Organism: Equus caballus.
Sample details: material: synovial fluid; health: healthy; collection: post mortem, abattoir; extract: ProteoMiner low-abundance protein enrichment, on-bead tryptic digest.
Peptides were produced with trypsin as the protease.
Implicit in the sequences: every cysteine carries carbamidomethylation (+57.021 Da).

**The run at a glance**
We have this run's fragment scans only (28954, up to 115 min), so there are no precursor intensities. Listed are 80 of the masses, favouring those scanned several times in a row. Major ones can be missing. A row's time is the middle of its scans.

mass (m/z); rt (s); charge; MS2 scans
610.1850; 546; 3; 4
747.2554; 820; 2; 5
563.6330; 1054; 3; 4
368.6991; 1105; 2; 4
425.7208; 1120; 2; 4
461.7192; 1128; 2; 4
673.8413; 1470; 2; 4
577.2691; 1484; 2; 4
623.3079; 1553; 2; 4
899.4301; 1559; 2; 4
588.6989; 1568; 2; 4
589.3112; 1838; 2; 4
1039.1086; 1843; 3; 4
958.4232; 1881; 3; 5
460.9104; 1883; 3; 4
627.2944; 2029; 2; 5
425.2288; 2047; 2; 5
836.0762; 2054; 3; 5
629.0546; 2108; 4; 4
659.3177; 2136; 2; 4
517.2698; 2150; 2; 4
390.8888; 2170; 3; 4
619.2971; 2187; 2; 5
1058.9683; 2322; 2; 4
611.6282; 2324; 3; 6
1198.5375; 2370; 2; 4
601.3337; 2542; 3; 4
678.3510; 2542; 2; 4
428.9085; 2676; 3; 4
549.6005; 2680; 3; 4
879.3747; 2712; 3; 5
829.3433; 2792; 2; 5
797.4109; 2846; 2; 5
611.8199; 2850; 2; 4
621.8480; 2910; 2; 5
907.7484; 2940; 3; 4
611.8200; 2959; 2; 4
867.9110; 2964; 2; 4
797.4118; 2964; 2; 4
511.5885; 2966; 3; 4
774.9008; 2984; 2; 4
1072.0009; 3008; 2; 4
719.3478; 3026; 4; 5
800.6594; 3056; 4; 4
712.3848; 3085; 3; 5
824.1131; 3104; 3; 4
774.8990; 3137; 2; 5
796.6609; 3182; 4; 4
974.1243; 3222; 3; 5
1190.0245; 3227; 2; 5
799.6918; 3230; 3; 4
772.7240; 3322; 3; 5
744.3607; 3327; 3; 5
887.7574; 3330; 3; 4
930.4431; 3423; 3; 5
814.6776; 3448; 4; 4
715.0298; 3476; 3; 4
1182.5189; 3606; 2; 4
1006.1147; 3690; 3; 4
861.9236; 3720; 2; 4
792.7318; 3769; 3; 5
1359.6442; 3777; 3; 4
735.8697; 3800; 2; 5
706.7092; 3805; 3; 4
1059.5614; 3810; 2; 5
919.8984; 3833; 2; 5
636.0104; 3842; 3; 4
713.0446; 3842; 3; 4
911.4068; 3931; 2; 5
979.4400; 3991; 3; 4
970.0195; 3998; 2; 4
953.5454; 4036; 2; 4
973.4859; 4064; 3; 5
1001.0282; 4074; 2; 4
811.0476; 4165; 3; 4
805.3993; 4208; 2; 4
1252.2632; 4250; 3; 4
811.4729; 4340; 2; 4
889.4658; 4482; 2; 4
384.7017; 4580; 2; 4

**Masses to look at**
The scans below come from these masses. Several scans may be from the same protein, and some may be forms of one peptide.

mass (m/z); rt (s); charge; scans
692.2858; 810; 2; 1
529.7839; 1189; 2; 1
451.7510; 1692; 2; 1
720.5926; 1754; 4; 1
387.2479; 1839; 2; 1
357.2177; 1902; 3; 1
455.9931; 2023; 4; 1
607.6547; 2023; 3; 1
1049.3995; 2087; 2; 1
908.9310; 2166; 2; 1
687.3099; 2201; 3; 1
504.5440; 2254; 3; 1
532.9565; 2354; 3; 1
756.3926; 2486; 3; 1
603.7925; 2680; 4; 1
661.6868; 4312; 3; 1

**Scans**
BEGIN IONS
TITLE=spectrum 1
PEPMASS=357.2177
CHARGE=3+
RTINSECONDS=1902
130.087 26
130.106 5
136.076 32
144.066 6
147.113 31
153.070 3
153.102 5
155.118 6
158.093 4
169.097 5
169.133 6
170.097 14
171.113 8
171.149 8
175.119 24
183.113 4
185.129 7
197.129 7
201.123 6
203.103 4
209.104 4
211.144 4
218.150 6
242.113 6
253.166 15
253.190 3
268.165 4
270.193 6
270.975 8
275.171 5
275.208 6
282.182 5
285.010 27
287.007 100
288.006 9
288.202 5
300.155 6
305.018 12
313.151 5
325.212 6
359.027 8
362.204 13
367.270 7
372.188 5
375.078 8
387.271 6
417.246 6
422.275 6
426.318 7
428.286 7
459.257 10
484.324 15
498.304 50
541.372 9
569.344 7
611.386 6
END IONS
Best hit: LRLDLPSGAK
Match confidence: 99%
Assigned peaks:
* 130.087 = y1-NH3
* 147.113 = y1
* 201.123 = y2-NH3
* 218.150 = y2
* 242.113 = int PSG
* 253.166 = b2-NH3
* 270.193 = b2
* 275.171 = y3
* 313.151 = int PSGA
* 362.204 = y4
* 459.257 = y5
* 498.304 = b4
* 611.386 = b5

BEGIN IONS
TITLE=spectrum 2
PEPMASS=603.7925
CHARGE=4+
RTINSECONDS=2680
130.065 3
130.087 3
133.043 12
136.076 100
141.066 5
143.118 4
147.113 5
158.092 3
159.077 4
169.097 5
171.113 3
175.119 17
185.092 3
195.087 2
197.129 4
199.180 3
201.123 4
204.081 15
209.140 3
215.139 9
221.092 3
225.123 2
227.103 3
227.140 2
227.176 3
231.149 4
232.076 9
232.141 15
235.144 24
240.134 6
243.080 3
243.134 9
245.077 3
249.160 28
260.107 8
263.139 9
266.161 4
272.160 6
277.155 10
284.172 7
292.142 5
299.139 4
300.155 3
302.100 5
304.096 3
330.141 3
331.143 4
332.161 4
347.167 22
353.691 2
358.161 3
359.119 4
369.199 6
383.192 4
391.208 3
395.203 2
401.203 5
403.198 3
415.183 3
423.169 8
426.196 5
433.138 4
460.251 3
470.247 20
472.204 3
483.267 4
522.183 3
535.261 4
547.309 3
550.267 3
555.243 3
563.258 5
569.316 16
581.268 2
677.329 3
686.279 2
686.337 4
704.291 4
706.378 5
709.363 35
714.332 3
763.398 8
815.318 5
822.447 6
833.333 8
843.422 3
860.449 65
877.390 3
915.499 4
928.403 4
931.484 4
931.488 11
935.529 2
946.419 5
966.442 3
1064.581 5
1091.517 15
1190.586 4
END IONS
Best hit: TGLEMGDELLYVCAPGHVTGHR
Match confidence: 99%
Assigned peaks:
* 133.043 = imm(C(cam))
* 136.076 = imm(Y)
* 141.066 = b2-H2O
* 143.118 = int GL-CO
* 158.092 = y1-NH3
* 159.077 = b2
* 169.097 = int AP
* 171.113 = int GL
* 175.119 = y1
* 195.087 = int GH
* 199.180 = int LL-CO
* 201.123 = int VT
* 204.081 = int CA-CO
* 215.139 = int LE-CO
* 225.123 = int LE-H2O
* 227.176 = int LL
* 232.076 = int CA
* 235.144 = int YV-CO
* 243.134 = int LE
* 245.077 = int DE
* 260.107 = int VC
* 263.139 = int YV
* 272.160 = b3
* 292.142 = int PGH
* 300.155 = int GLE
* 302.100 = int GDE
* 304.096 = int MGD
* 331.143 = int VCA
* 353.691 = y6^2
* 358.161 = int DEL
* 369.199 = y3
* 383.192 = b4-H2O
* 391.208 = int PGHV
* 395.203 = int GHVT
* 401.203 = b4
* 415.183 = int GDEL
* 423.169 = int YVC
* 433.138 = int EMGD
* 470.247 = y4
* 569.316 = y5
* 677.329 = y12^2
* 686.279 = b7-H2O
* 704.291 = b7
* 706.378 = y6
* 714.332 = y19^3
* 763.398 = y7
* 815.318 = b8-H2O
* 833.333 = b8
* 843.422 = y8-NH3
* 860.449 = y8
* 928.403 = b9-H2O
* 931.484 = y9
* 946.419 = b9
* 1091.517 = y10
* 1190.586 = y11
Probably co-isolated: IYGADDIELLPEAQHK [z=3] - y1 147.113, b2 277.155, y2 284.172, y4 483.267, y6 709.363, y7 822.447, b8 877.390, y8 935.529, y9 1064.581

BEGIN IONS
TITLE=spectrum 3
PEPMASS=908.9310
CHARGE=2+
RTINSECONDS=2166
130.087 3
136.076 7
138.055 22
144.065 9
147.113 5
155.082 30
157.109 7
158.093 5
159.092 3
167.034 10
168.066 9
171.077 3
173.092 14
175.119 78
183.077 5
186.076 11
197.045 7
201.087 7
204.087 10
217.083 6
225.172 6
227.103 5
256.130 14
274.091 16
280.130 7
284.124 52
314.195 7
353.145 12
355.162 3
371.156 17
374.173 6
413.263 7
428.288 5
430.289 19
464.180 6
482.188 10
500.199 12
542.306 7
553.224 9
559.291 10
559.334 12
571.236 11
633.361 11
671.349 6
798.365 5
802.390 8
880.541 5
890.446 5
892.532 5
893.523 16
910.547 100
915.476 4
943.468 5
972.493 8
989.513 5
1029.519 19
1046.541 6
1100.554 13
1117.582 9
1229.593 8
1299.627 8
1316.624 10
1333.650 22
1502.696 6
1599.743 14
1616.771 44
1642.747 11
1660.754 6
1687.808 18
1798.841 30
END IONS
Best hit: EAPGESEAGGLMEEVRR
Match confidence: 99%
Assigned peaks:
* 155.082 = int PG
* 157.109 = y1-H2O
* 158.093 = y1-NH3
* 173.092 = a2
* 175.119 = y1
* 183.077 = b2-H2O
* 201.087 = b2
* 217.083 = int ES
* 280.130 = b3-H2O
* 284.124 = int PGE
* 314.195 = y2-NH3
* 355.162 = b4
* 371.156 = int PGES
* 374.173 = int LME
* 413.263 = y3-NH3
* 430.289 = y3
* 500.199 = int PGESE
* 542.306 = y4-NH3
* 553.224 = b6-H2O
* 559.291 = y10^2
* 559.334 = y4
* 571.236 = b6
* 671.349 = y5-NH3
* 802.390 = y6-NH3
* 915.476 = y7-NH3
* 972.493 = y8-NH3
* 989.513 = y8
* 1029.519 = y9-NH3
* 1046.541 = y9
* 1100.554 = y10-NH3
* 1117.582 = y10
* 1229.593 = y11-NH3
* 1316.624 = y12-NH3
* 1333.650 = y12
* 1502.696 = y14-NH3
* 1599.743 = y15-NH3
* 1616.771 = y15
* 1642.747 = b16
* 1687.808 = y16

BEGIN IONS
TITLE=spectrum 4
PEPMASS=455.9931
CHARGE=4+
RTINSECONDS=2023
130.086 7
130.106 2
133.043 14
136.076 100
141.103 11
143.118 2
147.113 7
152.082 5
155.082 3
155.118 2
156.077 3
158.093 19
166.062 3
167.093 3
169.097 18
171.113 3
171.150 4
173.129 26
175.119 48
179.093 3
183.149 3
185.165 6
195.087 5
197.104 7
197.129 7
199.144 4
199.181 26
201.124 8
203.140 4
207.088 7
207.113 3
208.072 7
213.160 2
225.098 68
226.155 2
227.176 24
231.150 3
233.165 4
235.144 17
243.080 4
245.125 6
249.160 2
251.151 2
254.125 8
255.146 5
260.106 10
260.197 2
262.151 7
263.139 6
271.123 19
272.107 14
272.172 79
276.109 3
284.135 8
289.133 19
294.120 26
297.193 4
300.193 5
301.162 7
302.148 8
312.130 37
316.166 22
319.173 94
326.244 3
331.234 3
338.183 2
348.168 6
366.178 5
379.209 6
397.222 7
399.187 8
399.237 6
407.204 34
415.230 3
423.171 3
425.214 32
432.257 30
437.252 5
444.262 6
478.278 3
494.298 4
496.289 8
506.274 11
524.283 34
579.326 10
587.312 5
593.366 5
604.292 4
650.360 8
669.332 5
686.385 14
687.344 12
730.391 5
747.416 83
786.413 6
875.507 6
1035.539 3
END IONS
Best hit: SHSLVYVCKPAFIGSR
Match confidence: 99%
Assigned peaks:
* 133.043 = imm(C(cam))
* 136.076 = imm(Y)
* 141.103 = int PA-CO
* 143.118 = int IG-CO
* 158.093 = y1-NH3
* 169.097 = int PA
* 171.113 = int IG
* 173.129 = int SL-CO
* 175.119 = y1
* 185.165 = int LV-CO
* 197.104 = a2
* 201.124 = int SL
* 207.088 = b2-H2O
* 213.160 = int LV
* 225.098 = b2
* 226.155 = int KP
* 235.144 = int VY-CO
* 245.125 = y2-NH3
* 260.106 = int VC
* 262.151 = y2
* 263.139 = int VY
* 284.135 = a3
* 289.133 = int CK
* 294.120 = b3-H2O
* 297.193 = int KPA
* 300.193 = int SLV
* 301.162 = y3-H2O
* 302.148 = y3-NH3
* 312.130 = b3
* 316.166 = int PAF
* 319.173 = y3
* 338.183 = int HSL
* 397.222 = a4
* 407.204 = b4-H2O
* 415.230 = y4-NH3
* 423.171 = int YVC
* 425.214 = b4
* 432.257 = y4
* 437.252 = int HSLV
* 444.262 = int KPAF
* 496.289 = a5
* 506.274 = b5-H2O
* 524.283 = b5
* 579.326 = y5
* 650.360 = y6
* 669.332 = b6-H2O
* 687.344 = b6
* 730.391 = y7-NH3
* 747.416 = y7
* 786.413 = b7
* 875.507 = y8
* 1035.539 = y9

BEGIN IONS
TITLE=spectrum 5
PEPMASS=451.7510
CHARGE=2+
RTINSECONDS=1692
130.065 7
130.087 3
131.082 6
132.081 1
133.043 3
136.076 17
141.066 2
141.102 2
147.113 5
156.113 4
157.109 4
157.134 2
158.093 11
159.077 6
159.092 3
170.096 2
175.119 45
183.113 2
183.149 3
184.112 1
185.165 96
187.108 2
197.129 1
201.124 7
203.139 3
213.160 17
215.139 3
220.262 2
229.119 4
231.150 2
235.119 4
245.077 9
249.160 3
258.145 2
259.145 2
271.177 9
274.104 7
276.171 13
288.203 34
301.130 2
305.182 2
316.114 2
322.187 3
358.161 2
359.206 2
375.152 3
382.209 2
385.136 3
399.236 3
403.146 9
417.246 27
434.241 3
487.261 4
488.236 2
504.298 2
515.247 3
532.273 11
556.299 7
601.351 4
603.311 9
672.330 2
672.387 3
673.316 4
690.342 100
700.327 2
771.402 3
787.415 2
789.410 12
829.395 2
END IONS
Best hit: LVSADELR
Match confidence: 99%
Assigned peaks:
* 131.082 = int SA-CO
* 141.066 = int SA-H2O
* 157.109 = y1-H2O
* 158.093 = y1-NH3
* 159.077 = int SA
* 175.119 = y1
* 185.165 = a2
* 187.108 = int VS
* 213.160 = b2
* 245.077 = int DE
* 258.145 = int VSA
* 271.177 = y2-NH3
* 274.104 = int SAD
* 288.203 = y2
* 316.114 = int ADE
* 358.161 = int DEL
* 399.236 = y3-H2O
* 403.146 = int SADE
* 417.246 = y3
* 515.247 = y4-NH3
* 532.273 = y4
* 603.311 = y5
* 672.330 = y6-H2O
* 673.316 = y6-NH3
* 690.342 = y6
* 771.402 = y7-H2O
* 789.410 = y7

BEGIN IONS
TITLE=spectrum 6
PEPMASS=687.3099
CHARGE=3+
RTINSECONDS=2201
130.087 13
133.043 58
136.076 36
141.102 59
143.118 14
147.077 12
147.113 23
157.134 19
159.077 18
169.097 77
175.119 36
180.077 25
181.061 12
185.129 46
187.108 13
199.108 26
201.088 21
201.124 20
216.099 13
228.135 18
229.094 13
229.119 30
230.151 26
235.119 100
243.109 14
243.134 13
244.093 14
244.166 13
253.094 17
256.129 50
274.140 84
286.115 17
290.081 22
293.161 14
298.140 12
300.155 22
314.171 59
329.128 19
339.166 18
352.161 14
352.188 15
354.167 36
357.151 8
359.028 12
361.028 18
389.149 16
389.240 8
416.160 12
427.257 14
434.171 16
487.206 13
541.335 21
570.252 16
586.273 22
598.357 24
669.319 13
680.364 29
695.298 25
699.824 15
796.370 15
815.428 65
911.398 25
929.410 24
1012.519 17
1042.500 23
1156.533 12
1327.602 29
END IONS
Best hit: HPHDVIDDINNGAVECPAS
Match confidence: 99%
Assigned peaks:
* 133.043 = imm(C(cam))
* 159.077 = y2-H2O
* 228.135 = int GAV
* 235.119 = b2
* 243.109 = int NGA
* 256.129 = y3-H2O
* 274.140 = y3
* 286.115 = int NNG
* 300.155 = int AVE
* 329.128 = int CPA
* 352.161 = int HDV
* 354.167 = b3-H2O
* 357.151 = int NNGA
* 389.149 = int VEC
* 416.160 = y4-H2O
* 434.171 = y4
* 487.206 = b4
* 586.273 = b5
* 699.824 = b13^2
* 796.370 = b7-H2O
* 911.398 = b8-H2O
* 929.410 = b8
* 1042.500 = b9
* 1156.533 = b10
* 1327.602 = b12

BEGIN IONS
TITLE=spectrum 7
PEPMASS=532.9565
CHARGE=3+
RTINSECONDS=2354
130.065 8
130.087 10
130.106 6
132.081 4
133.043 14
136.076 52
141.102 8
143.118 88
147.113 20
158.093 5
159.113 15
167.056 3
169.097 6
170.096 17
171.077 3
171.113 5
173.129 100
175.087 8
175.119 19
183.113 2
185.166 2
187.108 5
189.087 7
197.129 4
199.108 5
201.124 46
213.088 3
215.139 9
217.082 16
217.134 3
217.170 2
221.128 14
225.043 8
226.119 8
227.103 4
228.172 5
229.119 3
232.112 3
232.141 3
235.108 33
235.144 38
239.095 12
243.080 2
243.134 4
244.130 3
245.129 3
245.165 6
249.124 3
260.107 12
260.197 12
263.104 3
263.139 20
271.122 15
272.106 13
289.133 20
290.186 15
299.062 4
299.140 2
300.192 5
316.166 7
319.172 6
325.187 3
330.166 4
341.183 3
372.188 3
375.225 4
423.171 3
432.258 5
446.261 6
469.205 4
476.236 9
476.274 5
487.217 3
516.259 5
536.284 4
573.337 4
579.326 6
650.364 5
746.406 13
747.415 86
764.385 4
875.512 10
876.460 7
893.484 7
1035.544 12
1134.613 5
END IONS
Relative to scan 4, the neutral mass is about 224.10 Da lighter. The peaks in common include scan 4's y1, y3, y4, y5, y6, y7, y8 and y9. Moved by the same mass: scan 4's b4 to 201.124 (b2 here), b5 to 300.192 (b3 here).
Best hit: SLVYVCKPAFIGSR
Match confidence: 99%
Assigned peaks:
* 133.043 = imm(C(cam))
* 136.076 = imm(Y)
* 158.093 = y1-NH3
* 173.129 = a2
* 175.119 = y1
* 183.113 = b2-H2O
* 201.124 = b2
* 300.192 = b3
* 316.166 = int PAF
* 319.172 = y3
* 423.171 = int YVC
* 432.258 = y4
* 579.326 = y5
* 650.364 = y6
* 746.406 = y13-H2O^2
* 747.415 = y7
* 875.512 = y8
* 1035.544 = y9
* 1134.613 = y10

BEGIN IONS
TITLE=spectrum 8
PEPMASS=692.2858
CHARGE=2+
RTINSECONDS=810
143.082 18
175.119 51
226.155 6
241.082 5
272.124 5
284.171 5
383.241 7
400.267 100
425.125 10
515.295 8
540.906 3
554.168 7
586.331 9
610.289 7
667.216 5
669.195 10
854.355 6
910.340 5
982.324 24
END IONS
Best hit: AAEEEDEADPKR, carrying an aluminium ion in place of three protons (+23.958 Da) at an undetermined site
Match confidence: 90%
Assigned peaks:
* 143.082 = b2
* 175.119 = y1
* 226.155 = int PK
* 272.124 = b3
* 383.241 = y3-NH3
* 400.267 = y3
* 425.125 = b4
* 515.295 = y4
* 554.168 = b5
* 586.331 = y5
* 669.195 = b6

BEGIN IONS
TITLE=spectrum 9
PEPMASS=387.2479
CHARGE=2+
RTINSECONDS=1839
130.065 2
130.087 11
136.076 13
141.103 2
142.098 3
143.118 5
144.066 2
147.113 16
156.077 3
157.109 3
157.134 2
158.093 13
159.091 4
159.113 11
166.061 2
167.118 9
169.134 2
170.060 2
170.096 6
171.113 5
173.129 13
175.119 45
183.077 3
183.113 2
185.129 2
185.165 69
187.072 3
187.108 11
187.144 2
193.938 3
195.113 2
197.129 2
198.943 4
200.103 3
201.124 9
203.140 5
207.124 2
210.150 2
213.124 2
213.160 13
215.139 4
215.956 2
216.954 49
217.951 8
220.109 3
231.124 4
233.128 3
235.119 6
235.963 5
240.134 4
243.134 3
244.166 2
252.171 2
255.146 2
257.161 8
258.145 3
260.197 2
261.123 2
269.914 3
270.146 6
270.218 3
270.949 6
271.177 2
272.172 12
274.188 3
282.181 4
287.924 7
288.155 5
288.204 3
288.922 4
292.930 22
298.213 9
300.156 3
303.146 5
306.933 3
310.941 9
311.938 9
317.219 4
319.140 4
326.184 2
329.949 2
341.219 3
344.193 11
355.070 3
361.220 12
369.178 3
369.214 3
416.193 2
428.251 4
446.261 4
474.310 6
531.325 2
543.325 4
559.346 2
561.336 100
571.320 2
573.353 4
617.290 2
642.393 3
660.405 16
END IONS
Best hit: LVSISVR
Match confidence: 99%
Assigned peaks:
* 157.109 = y1-H2O
* 158.093 = y1-NH3
* 159.113 = int VS-CO
* 173.129 = int SI-CO
* 175.119 = y1
* 183.113 = int SI-H2O
* 185.165 = a2
* 187.108 = int VS
* 201.124 = int SI
* 213.160 = b2
* 257.161 = y2-NH3
* 270.146 = int SIS-H2O
* 274.188 = y2
* 282.181 = b3-H2O
* 288.155 = int SIS
* 344.193 = y3-NH3
* 361.220 = y3
* 543.325 = y5-H2O
* 561.336 = y5
* 642.393 = y6-H2O
* 660.405 = y6

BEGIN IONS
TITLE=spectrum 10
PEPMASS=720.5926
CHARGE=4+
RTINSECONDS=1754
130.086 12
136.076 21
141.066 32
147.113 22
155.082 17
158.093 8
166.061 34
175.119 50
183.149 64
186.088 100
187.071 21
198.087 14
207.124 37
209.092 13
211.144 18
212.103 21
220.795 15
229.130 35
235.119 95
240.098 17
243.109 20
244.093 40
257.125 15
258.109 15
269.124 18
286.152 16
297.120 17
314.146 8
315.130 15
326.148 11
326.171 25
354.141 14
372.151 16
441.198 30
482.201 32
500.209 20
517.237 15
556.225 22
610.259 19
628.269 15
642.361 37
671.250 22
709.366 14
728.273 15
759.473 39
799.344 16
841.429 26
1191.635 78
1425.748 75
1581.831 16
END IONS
Best hit: AGGAGGEQPLDDDDGVPHPPRPGGGAAAAGGR
Match confidence: 90%
Assigned peaks:
* 158.093 = a3
* 175.119 = y1
* 186.088 = b3
* 212.103 = int PGG
* 229.130 = a4
* 243.109 = int GGAG
* 244.093 = int GGE
* 257.125 = b4
* 269.124 = int PGGG
* 286.152 = a5
* 297.120 = int GEQ-H2O
* 314.146 = b5
* 315.130 = int GEQ
* 326.171 = int PLD
* 372.151 = int GGEQ
* 441.198 = int PLDD
* 482.201 = b7-H2O
* 500.209 = b7
* 556.225 = int PLDDD
* 610.259 = b8-H2O
* 628.269 = b8
* 671.250 = int PLDDDD
* 841.429 = y11
* 1191.635 = y14
* 1425.748 = y16
* 1581.831 = y18

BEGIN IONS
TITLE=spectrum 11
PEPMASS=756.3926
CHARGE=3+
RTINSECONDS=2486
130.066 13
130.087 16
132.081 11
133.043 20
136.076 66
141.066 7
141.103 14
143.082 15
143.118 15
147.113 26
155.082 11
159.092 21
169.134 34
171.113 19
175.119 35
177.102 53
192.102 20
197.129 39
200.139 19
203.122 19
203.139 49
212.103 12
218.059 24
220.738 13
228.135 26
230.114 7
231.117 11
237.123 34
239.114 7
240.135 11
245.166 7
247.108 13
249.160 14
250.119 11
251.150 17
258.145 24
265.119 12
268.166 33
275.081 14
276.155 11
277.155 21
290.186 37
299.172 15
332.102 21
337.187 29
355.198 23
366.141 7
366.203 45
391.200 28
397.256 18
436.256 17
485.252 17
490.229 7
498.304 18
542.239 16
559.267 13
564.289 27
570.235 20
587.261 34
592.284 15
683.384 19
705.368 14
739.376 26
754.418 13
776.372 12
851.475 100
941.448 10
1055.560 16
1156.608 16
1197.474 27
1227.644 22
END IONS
Best hit: AAGCNIPVASVATGFPAGQTHLK
Match confidence: 99%
Assigned peaks:
* 130.087 = y1-NH3
* 133.043 = imm(C(cam))
* 143.082 = b2
* 147.113 = y1
* 212.103 = int ATG-H2O
* 230.114 = int ATG
* 240.135 = int VAS-H2O
* 258.145 = int VAS
* 268.166 = int PVA
* 332.102 = int GCN
* 355.198 = int PVAS
* 397.256 = y3
* 498.304 = y4
* 559.267 = a6
* 570.235 = b6-NH3
* 587.261 = b6
* 592.284 = int PAGQTH
* 683.384 = y6
* 754.418 = y7
* 851.475 = y8
* 941.448 = b10
* 1055.560 = y10
* 1156.608 = y11
* 1227.644 = y12

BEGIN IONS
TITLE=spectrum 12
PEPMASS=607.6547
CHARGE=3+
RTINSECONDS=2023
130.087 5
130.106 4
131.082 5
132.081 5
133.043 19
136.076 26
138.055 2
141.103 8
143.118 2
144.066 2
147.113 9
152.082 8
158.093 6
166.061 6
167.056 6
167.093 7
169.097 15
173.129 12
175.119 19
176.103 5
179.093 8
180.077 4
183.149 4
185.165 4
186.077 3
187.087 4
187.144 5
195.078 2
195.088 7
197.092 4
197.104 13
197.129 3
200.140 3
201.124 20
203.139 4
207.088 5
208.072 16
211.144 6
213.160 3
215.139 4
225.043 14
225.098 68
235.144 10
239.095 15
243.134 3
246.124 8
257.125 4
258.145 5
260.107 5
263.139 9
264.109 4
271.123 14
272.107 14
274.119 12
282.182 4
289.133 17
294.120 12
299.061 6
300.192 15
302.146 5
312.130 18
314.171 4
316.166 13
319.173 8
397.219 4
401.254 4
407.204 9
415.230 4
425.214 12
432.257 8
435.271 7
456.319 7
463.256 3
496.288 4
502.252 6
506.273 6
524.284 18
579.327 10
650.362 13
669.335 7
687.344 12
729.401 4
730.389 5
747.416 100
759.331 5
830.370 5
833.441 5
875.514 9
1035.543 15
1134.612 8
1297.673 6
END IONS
The same neutral mass as scan 4, in a different charge state and at about the same time. Recurring here: scan 4's y1, y3, y4, y5, y6, y7, y8 and y9.
Best hit: SHSLVYVCKPAFIGSR
Match confidence: 99%
Assigned peaks:
* 133.043 = imm(C(cam))
* 136.076 = imm(Y)
* 141.103 = int PA-CO
* 158.093 = y1-NH3
* 169.097 = int PA
* 173.129 = int SL-CO
* 175.119 = y1
* 185.165 = int LV-CO
* 197.104 = a2
* 201.124 = int SL
* 207.088 = b2-H2O
* 213.160 = int LV
* 225.098 = b2
* 235.144 = int VY-CO
* 258.145 = int IGS
* 260.107 = int VC
* 263.139 = int VY
* 282.182 = int SLV-H2O
* 289.133 = int CK
* 294.120 = b3-H2O
* 300.192 = int SLV
* 302.146 = y3-NH3
* 312.130 = b3
* 316.166 = int PAF
* 319.173 = y3
* 397.219 = a4
* 407.204 = b4-H2O
* 415.230 = y4-NH3
* 425.214 = b4
* 432.257 = y4
* 463.256 = int SLVY
* 496.288 = a5
* 506.273 = b5-H2O
* 524.284 = b5
* 579.327 = y5
* 650.362 = y6
* 669.335 = b6-H2O
* 687.344 = b6
* 729.401 = y7-H2O
* 730.389 = y7-NH3
* 747.416 = y7
* 875.514 = y8
* 1035.543 = y9
* 1134.612 = y10
* 1297.673 = y11

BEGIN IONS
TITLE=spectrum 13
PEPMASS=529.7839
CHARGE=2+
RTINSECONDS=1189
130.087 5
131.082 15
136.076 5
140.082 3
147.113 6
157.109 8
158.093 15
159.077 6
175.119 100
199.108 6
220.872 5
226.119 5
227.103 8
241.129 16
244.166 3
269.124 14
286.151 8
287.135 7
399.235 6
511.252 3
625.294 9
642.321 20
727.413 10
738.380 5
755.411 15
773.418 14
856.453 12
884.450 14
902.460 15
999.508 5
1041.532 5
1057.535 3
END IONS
Best hit: RELENLER
Match confidence: 99%
Assigned peaks:
* 157.109 = y1-H2O
* 158.093 = y1-NH3
* 175.119 = y1
* 269.124 = b2-NH3
* 286.151 = b2
* 287.135 = y2-NH3
* 399.235 = b3
* 511.252 = b4-NH3
* 625.294 = b5-NH3
* 642.321 = b5
* 727.413 = a6
* 738.380 = b6-NH3
* 755.411 = b6
* 773.418 = y6
* 856.453 = a7
* 884.450 = b7
* 902.460 = y7

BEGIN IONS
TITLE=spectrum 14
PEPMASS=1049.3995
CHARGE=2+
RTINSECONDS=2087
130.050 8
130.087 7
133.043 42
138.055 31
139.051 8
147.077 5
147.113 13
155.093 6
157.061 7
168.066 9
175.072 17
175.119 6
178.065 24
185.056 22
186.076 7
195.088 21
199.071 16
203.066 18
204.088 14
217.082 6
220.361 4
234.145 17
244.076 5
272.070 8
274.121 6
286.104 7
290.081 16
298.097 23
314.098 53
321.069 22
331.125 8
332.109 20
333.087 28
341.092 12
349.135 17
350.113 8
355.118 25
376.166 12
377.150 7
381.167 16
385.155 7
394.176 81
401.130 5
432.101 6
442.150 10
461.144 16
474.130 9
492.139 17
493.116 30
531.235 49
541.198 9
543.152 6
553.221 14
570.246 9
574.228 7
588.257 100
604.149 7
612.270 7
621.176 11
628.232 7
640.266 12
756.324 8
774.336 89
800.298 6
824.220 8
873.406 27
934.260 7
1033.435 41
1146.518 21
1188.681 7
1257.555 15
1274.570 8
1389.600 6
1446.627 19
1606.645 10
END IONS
Best hit: DSECCGDQLCVWGHCSK
Match confidence: 99%
Assigned peaks:
* 130.087 = y1-NH3
* 133.043 = imm(C(cam))
* 147.113 = y1
* 175.072 = a2
* 185.056 = b2-H2O
* 195.088 = int GH
* 199.071 = int SE-H2O
* 203.066 = b2
* 217.082 = int SE
* 234.145 = y2
* 272.070 = int EC-H2O
* 274.121 = int LC
* 290.081 = int EC
* 298.097 = int HC
* 314.098 = b3-H2O
* 321.069 = int CC
* 332.109 = b3
* 333.087 = int CGD
* 355.118 = int GHC
* 376.166 = y3-H2O
* 377.150 = y3-NH3
* 381.167 = int WGH
* 394.176 = y3
* 442.150 = int GHCS
* 461.144 = int CGDQ
* 474.130 = b4-H2O
* 492.139 = b4
* 493.116 = int CCGD
* 531.235 = y4
* 541.198 = int WGHC
* 570.246 = y5-H2O
* 588.257 = y5
* 756.324 = y6-H2O
* 774.336 = y6
* 824.220 = b7
* 873.406 = y7
* 934.260 = b8-H2O
* 1033.435 = y8
* 1146.518 = y9
* 1257.555 = y10-NH3
* 1274.570 = y10
* 1389.600 = y11
* 1446.627 = y12
* 1606.645 = y13

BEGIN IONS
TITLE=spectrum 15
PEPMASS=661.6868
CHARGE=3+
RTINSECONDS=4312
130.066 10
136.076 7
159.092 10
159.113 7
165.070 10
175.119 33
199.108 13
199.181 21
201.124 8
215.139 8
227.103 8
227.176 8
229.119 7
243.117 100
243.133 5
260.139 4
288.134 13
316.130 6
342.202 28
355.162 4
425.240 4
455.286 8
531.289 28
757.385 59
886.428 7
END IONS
Best hit: LLDLITWELEPEGALDR
Match confidence: 90%
Assigned peaks:
* 159.092 = imm(W)
* 175.119 = y1
* 199.108 = int EP-CO
* 199.181 = a2
* 201.124 = int LD-CO
* 215.139 = int IT
* 227.103 = int EP
* 227.176 = b2
* 229.119 = int LD
* 243.133 = int EL
* 260.139 = int TW-CO
* 288.134 = int TW
* 316.130 = int WE
* 342.202 = b3
* 355.162 = int PEGA
* 455.286 = b4
* 531.289 = y5
* 757.385 = y7
* 886.428 = y8

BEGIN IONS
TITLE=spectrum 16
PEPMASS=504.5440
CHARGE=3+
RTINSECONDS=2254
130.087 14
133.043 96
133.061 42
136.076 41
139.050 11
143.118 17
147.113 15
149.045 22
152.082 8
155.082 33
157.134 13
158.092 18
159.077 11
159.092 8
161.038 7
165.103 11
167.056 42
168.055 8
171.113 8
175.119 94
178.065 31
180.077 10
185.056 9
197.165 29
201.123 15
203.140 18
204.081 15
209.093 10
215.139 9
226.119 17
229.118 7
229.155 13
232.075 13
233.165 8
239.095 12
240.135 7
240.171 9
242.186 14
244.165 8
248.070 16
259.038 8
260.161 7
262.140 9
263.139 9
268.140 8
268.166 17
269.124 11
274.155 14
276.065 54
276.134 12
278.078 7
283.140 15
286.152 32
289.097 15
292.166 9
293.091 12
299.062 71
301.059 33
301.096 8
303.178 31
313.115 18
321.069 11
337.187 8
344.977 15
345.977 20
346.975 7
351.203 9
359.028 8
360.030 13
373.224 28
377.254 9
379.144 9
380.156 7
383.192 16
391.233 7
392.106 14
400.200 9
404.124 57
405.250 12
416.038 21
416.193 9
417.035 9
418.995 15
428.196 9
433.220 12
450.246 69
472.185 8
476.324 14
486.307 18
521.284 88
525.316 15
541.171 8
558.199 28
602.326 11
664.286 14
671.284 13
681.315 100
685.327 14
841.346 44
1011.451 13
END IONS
Best hit: DCQPGLCCAFQR
Match confidence: 99%
Assigned peaks:
* 133.043 = imm(C(cam))
* 158.092 = y1-NH3
* 175.119 = y1
* 248.070 = a2
* 268.166 = int PGL
* 276.065 = b2
* 283.140 = int QPG
* 286.152 = y2-NH3
* 303.178 = y2
* 379.144 = int CAF
* 392.106 = int CCA
* 404.124 = b3
* 428.196 = int PGLC
* 433.220 = y3-NH3
* 450.246 = y3
* 521.284 = y4
* 541.171 = b5-NH3
* 558.199 = b5
* 664.286 = y5-NH3
* 671.284 = b6
* 681.315 = y5
* 841.346 = y6
* 1011.451 = y8

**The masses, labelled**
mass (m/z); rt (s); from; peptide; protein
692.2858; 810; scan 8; AAEEEDEADPKR + an aluminium ion in place of three protons (+23.958 Da) (site open); Parathymosin (A0A9L0R2D4)
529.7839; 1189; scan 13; RELENLER; DKK3
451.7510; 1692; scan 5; LVSADELR; SUSD5
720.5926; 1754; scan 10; AGGAGGEQPLDDDDGVPHPPRPGGGAAAAGGR; GAS1
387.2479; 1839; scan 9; LVSISVR; SUSD5
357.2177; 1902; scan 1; LRLDLPSGAK; NHLRC2
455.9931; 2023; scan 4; SHSLVYVCKPAFIGSR; DKK3
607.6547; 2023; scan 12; SHSLVYVCKPAFIGSR; DKK3
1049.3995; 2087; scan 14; DSECCGDQLCVWGHCSK; DKK3
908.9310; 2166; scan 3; EAPGESEAGGLMEEVRR; DKK3
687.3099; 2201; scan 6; HPHDVIDDINNGAVECPAS; Large ribosomal subunit protein uL11 (F6T1A4)
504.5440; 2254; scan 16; DCQPGLCCAFQR; DKK3
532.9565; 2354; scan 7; SLVYVCKPAFIGSR; DKK3
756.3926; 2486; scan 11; AAGCNIPVASVATGFPAGQTHLK; DERA
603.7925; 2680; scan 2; TGLEMGDELLYVCAPGHVTGHR; SUSD5
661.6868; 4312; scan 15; LLDLITWELEPEGALDR; DKK3

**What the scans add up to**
- Scans 2, 5 and 9: 3 peptides of Sushi domain containing 5 (SUSD5, F7BXE4). These scans cover residues 43-50, 130-151 and 225-231 of its 608 residues.
- Scans 3, 4, 7, 12, 13, 14, 15 and 16: 7 peptides of Dickkopf-related protein 3 (DKK3, F6WE78). These scans cover residues 299-315, 331-342, 366-382, 395-410 and 421-444 of its 467 residues.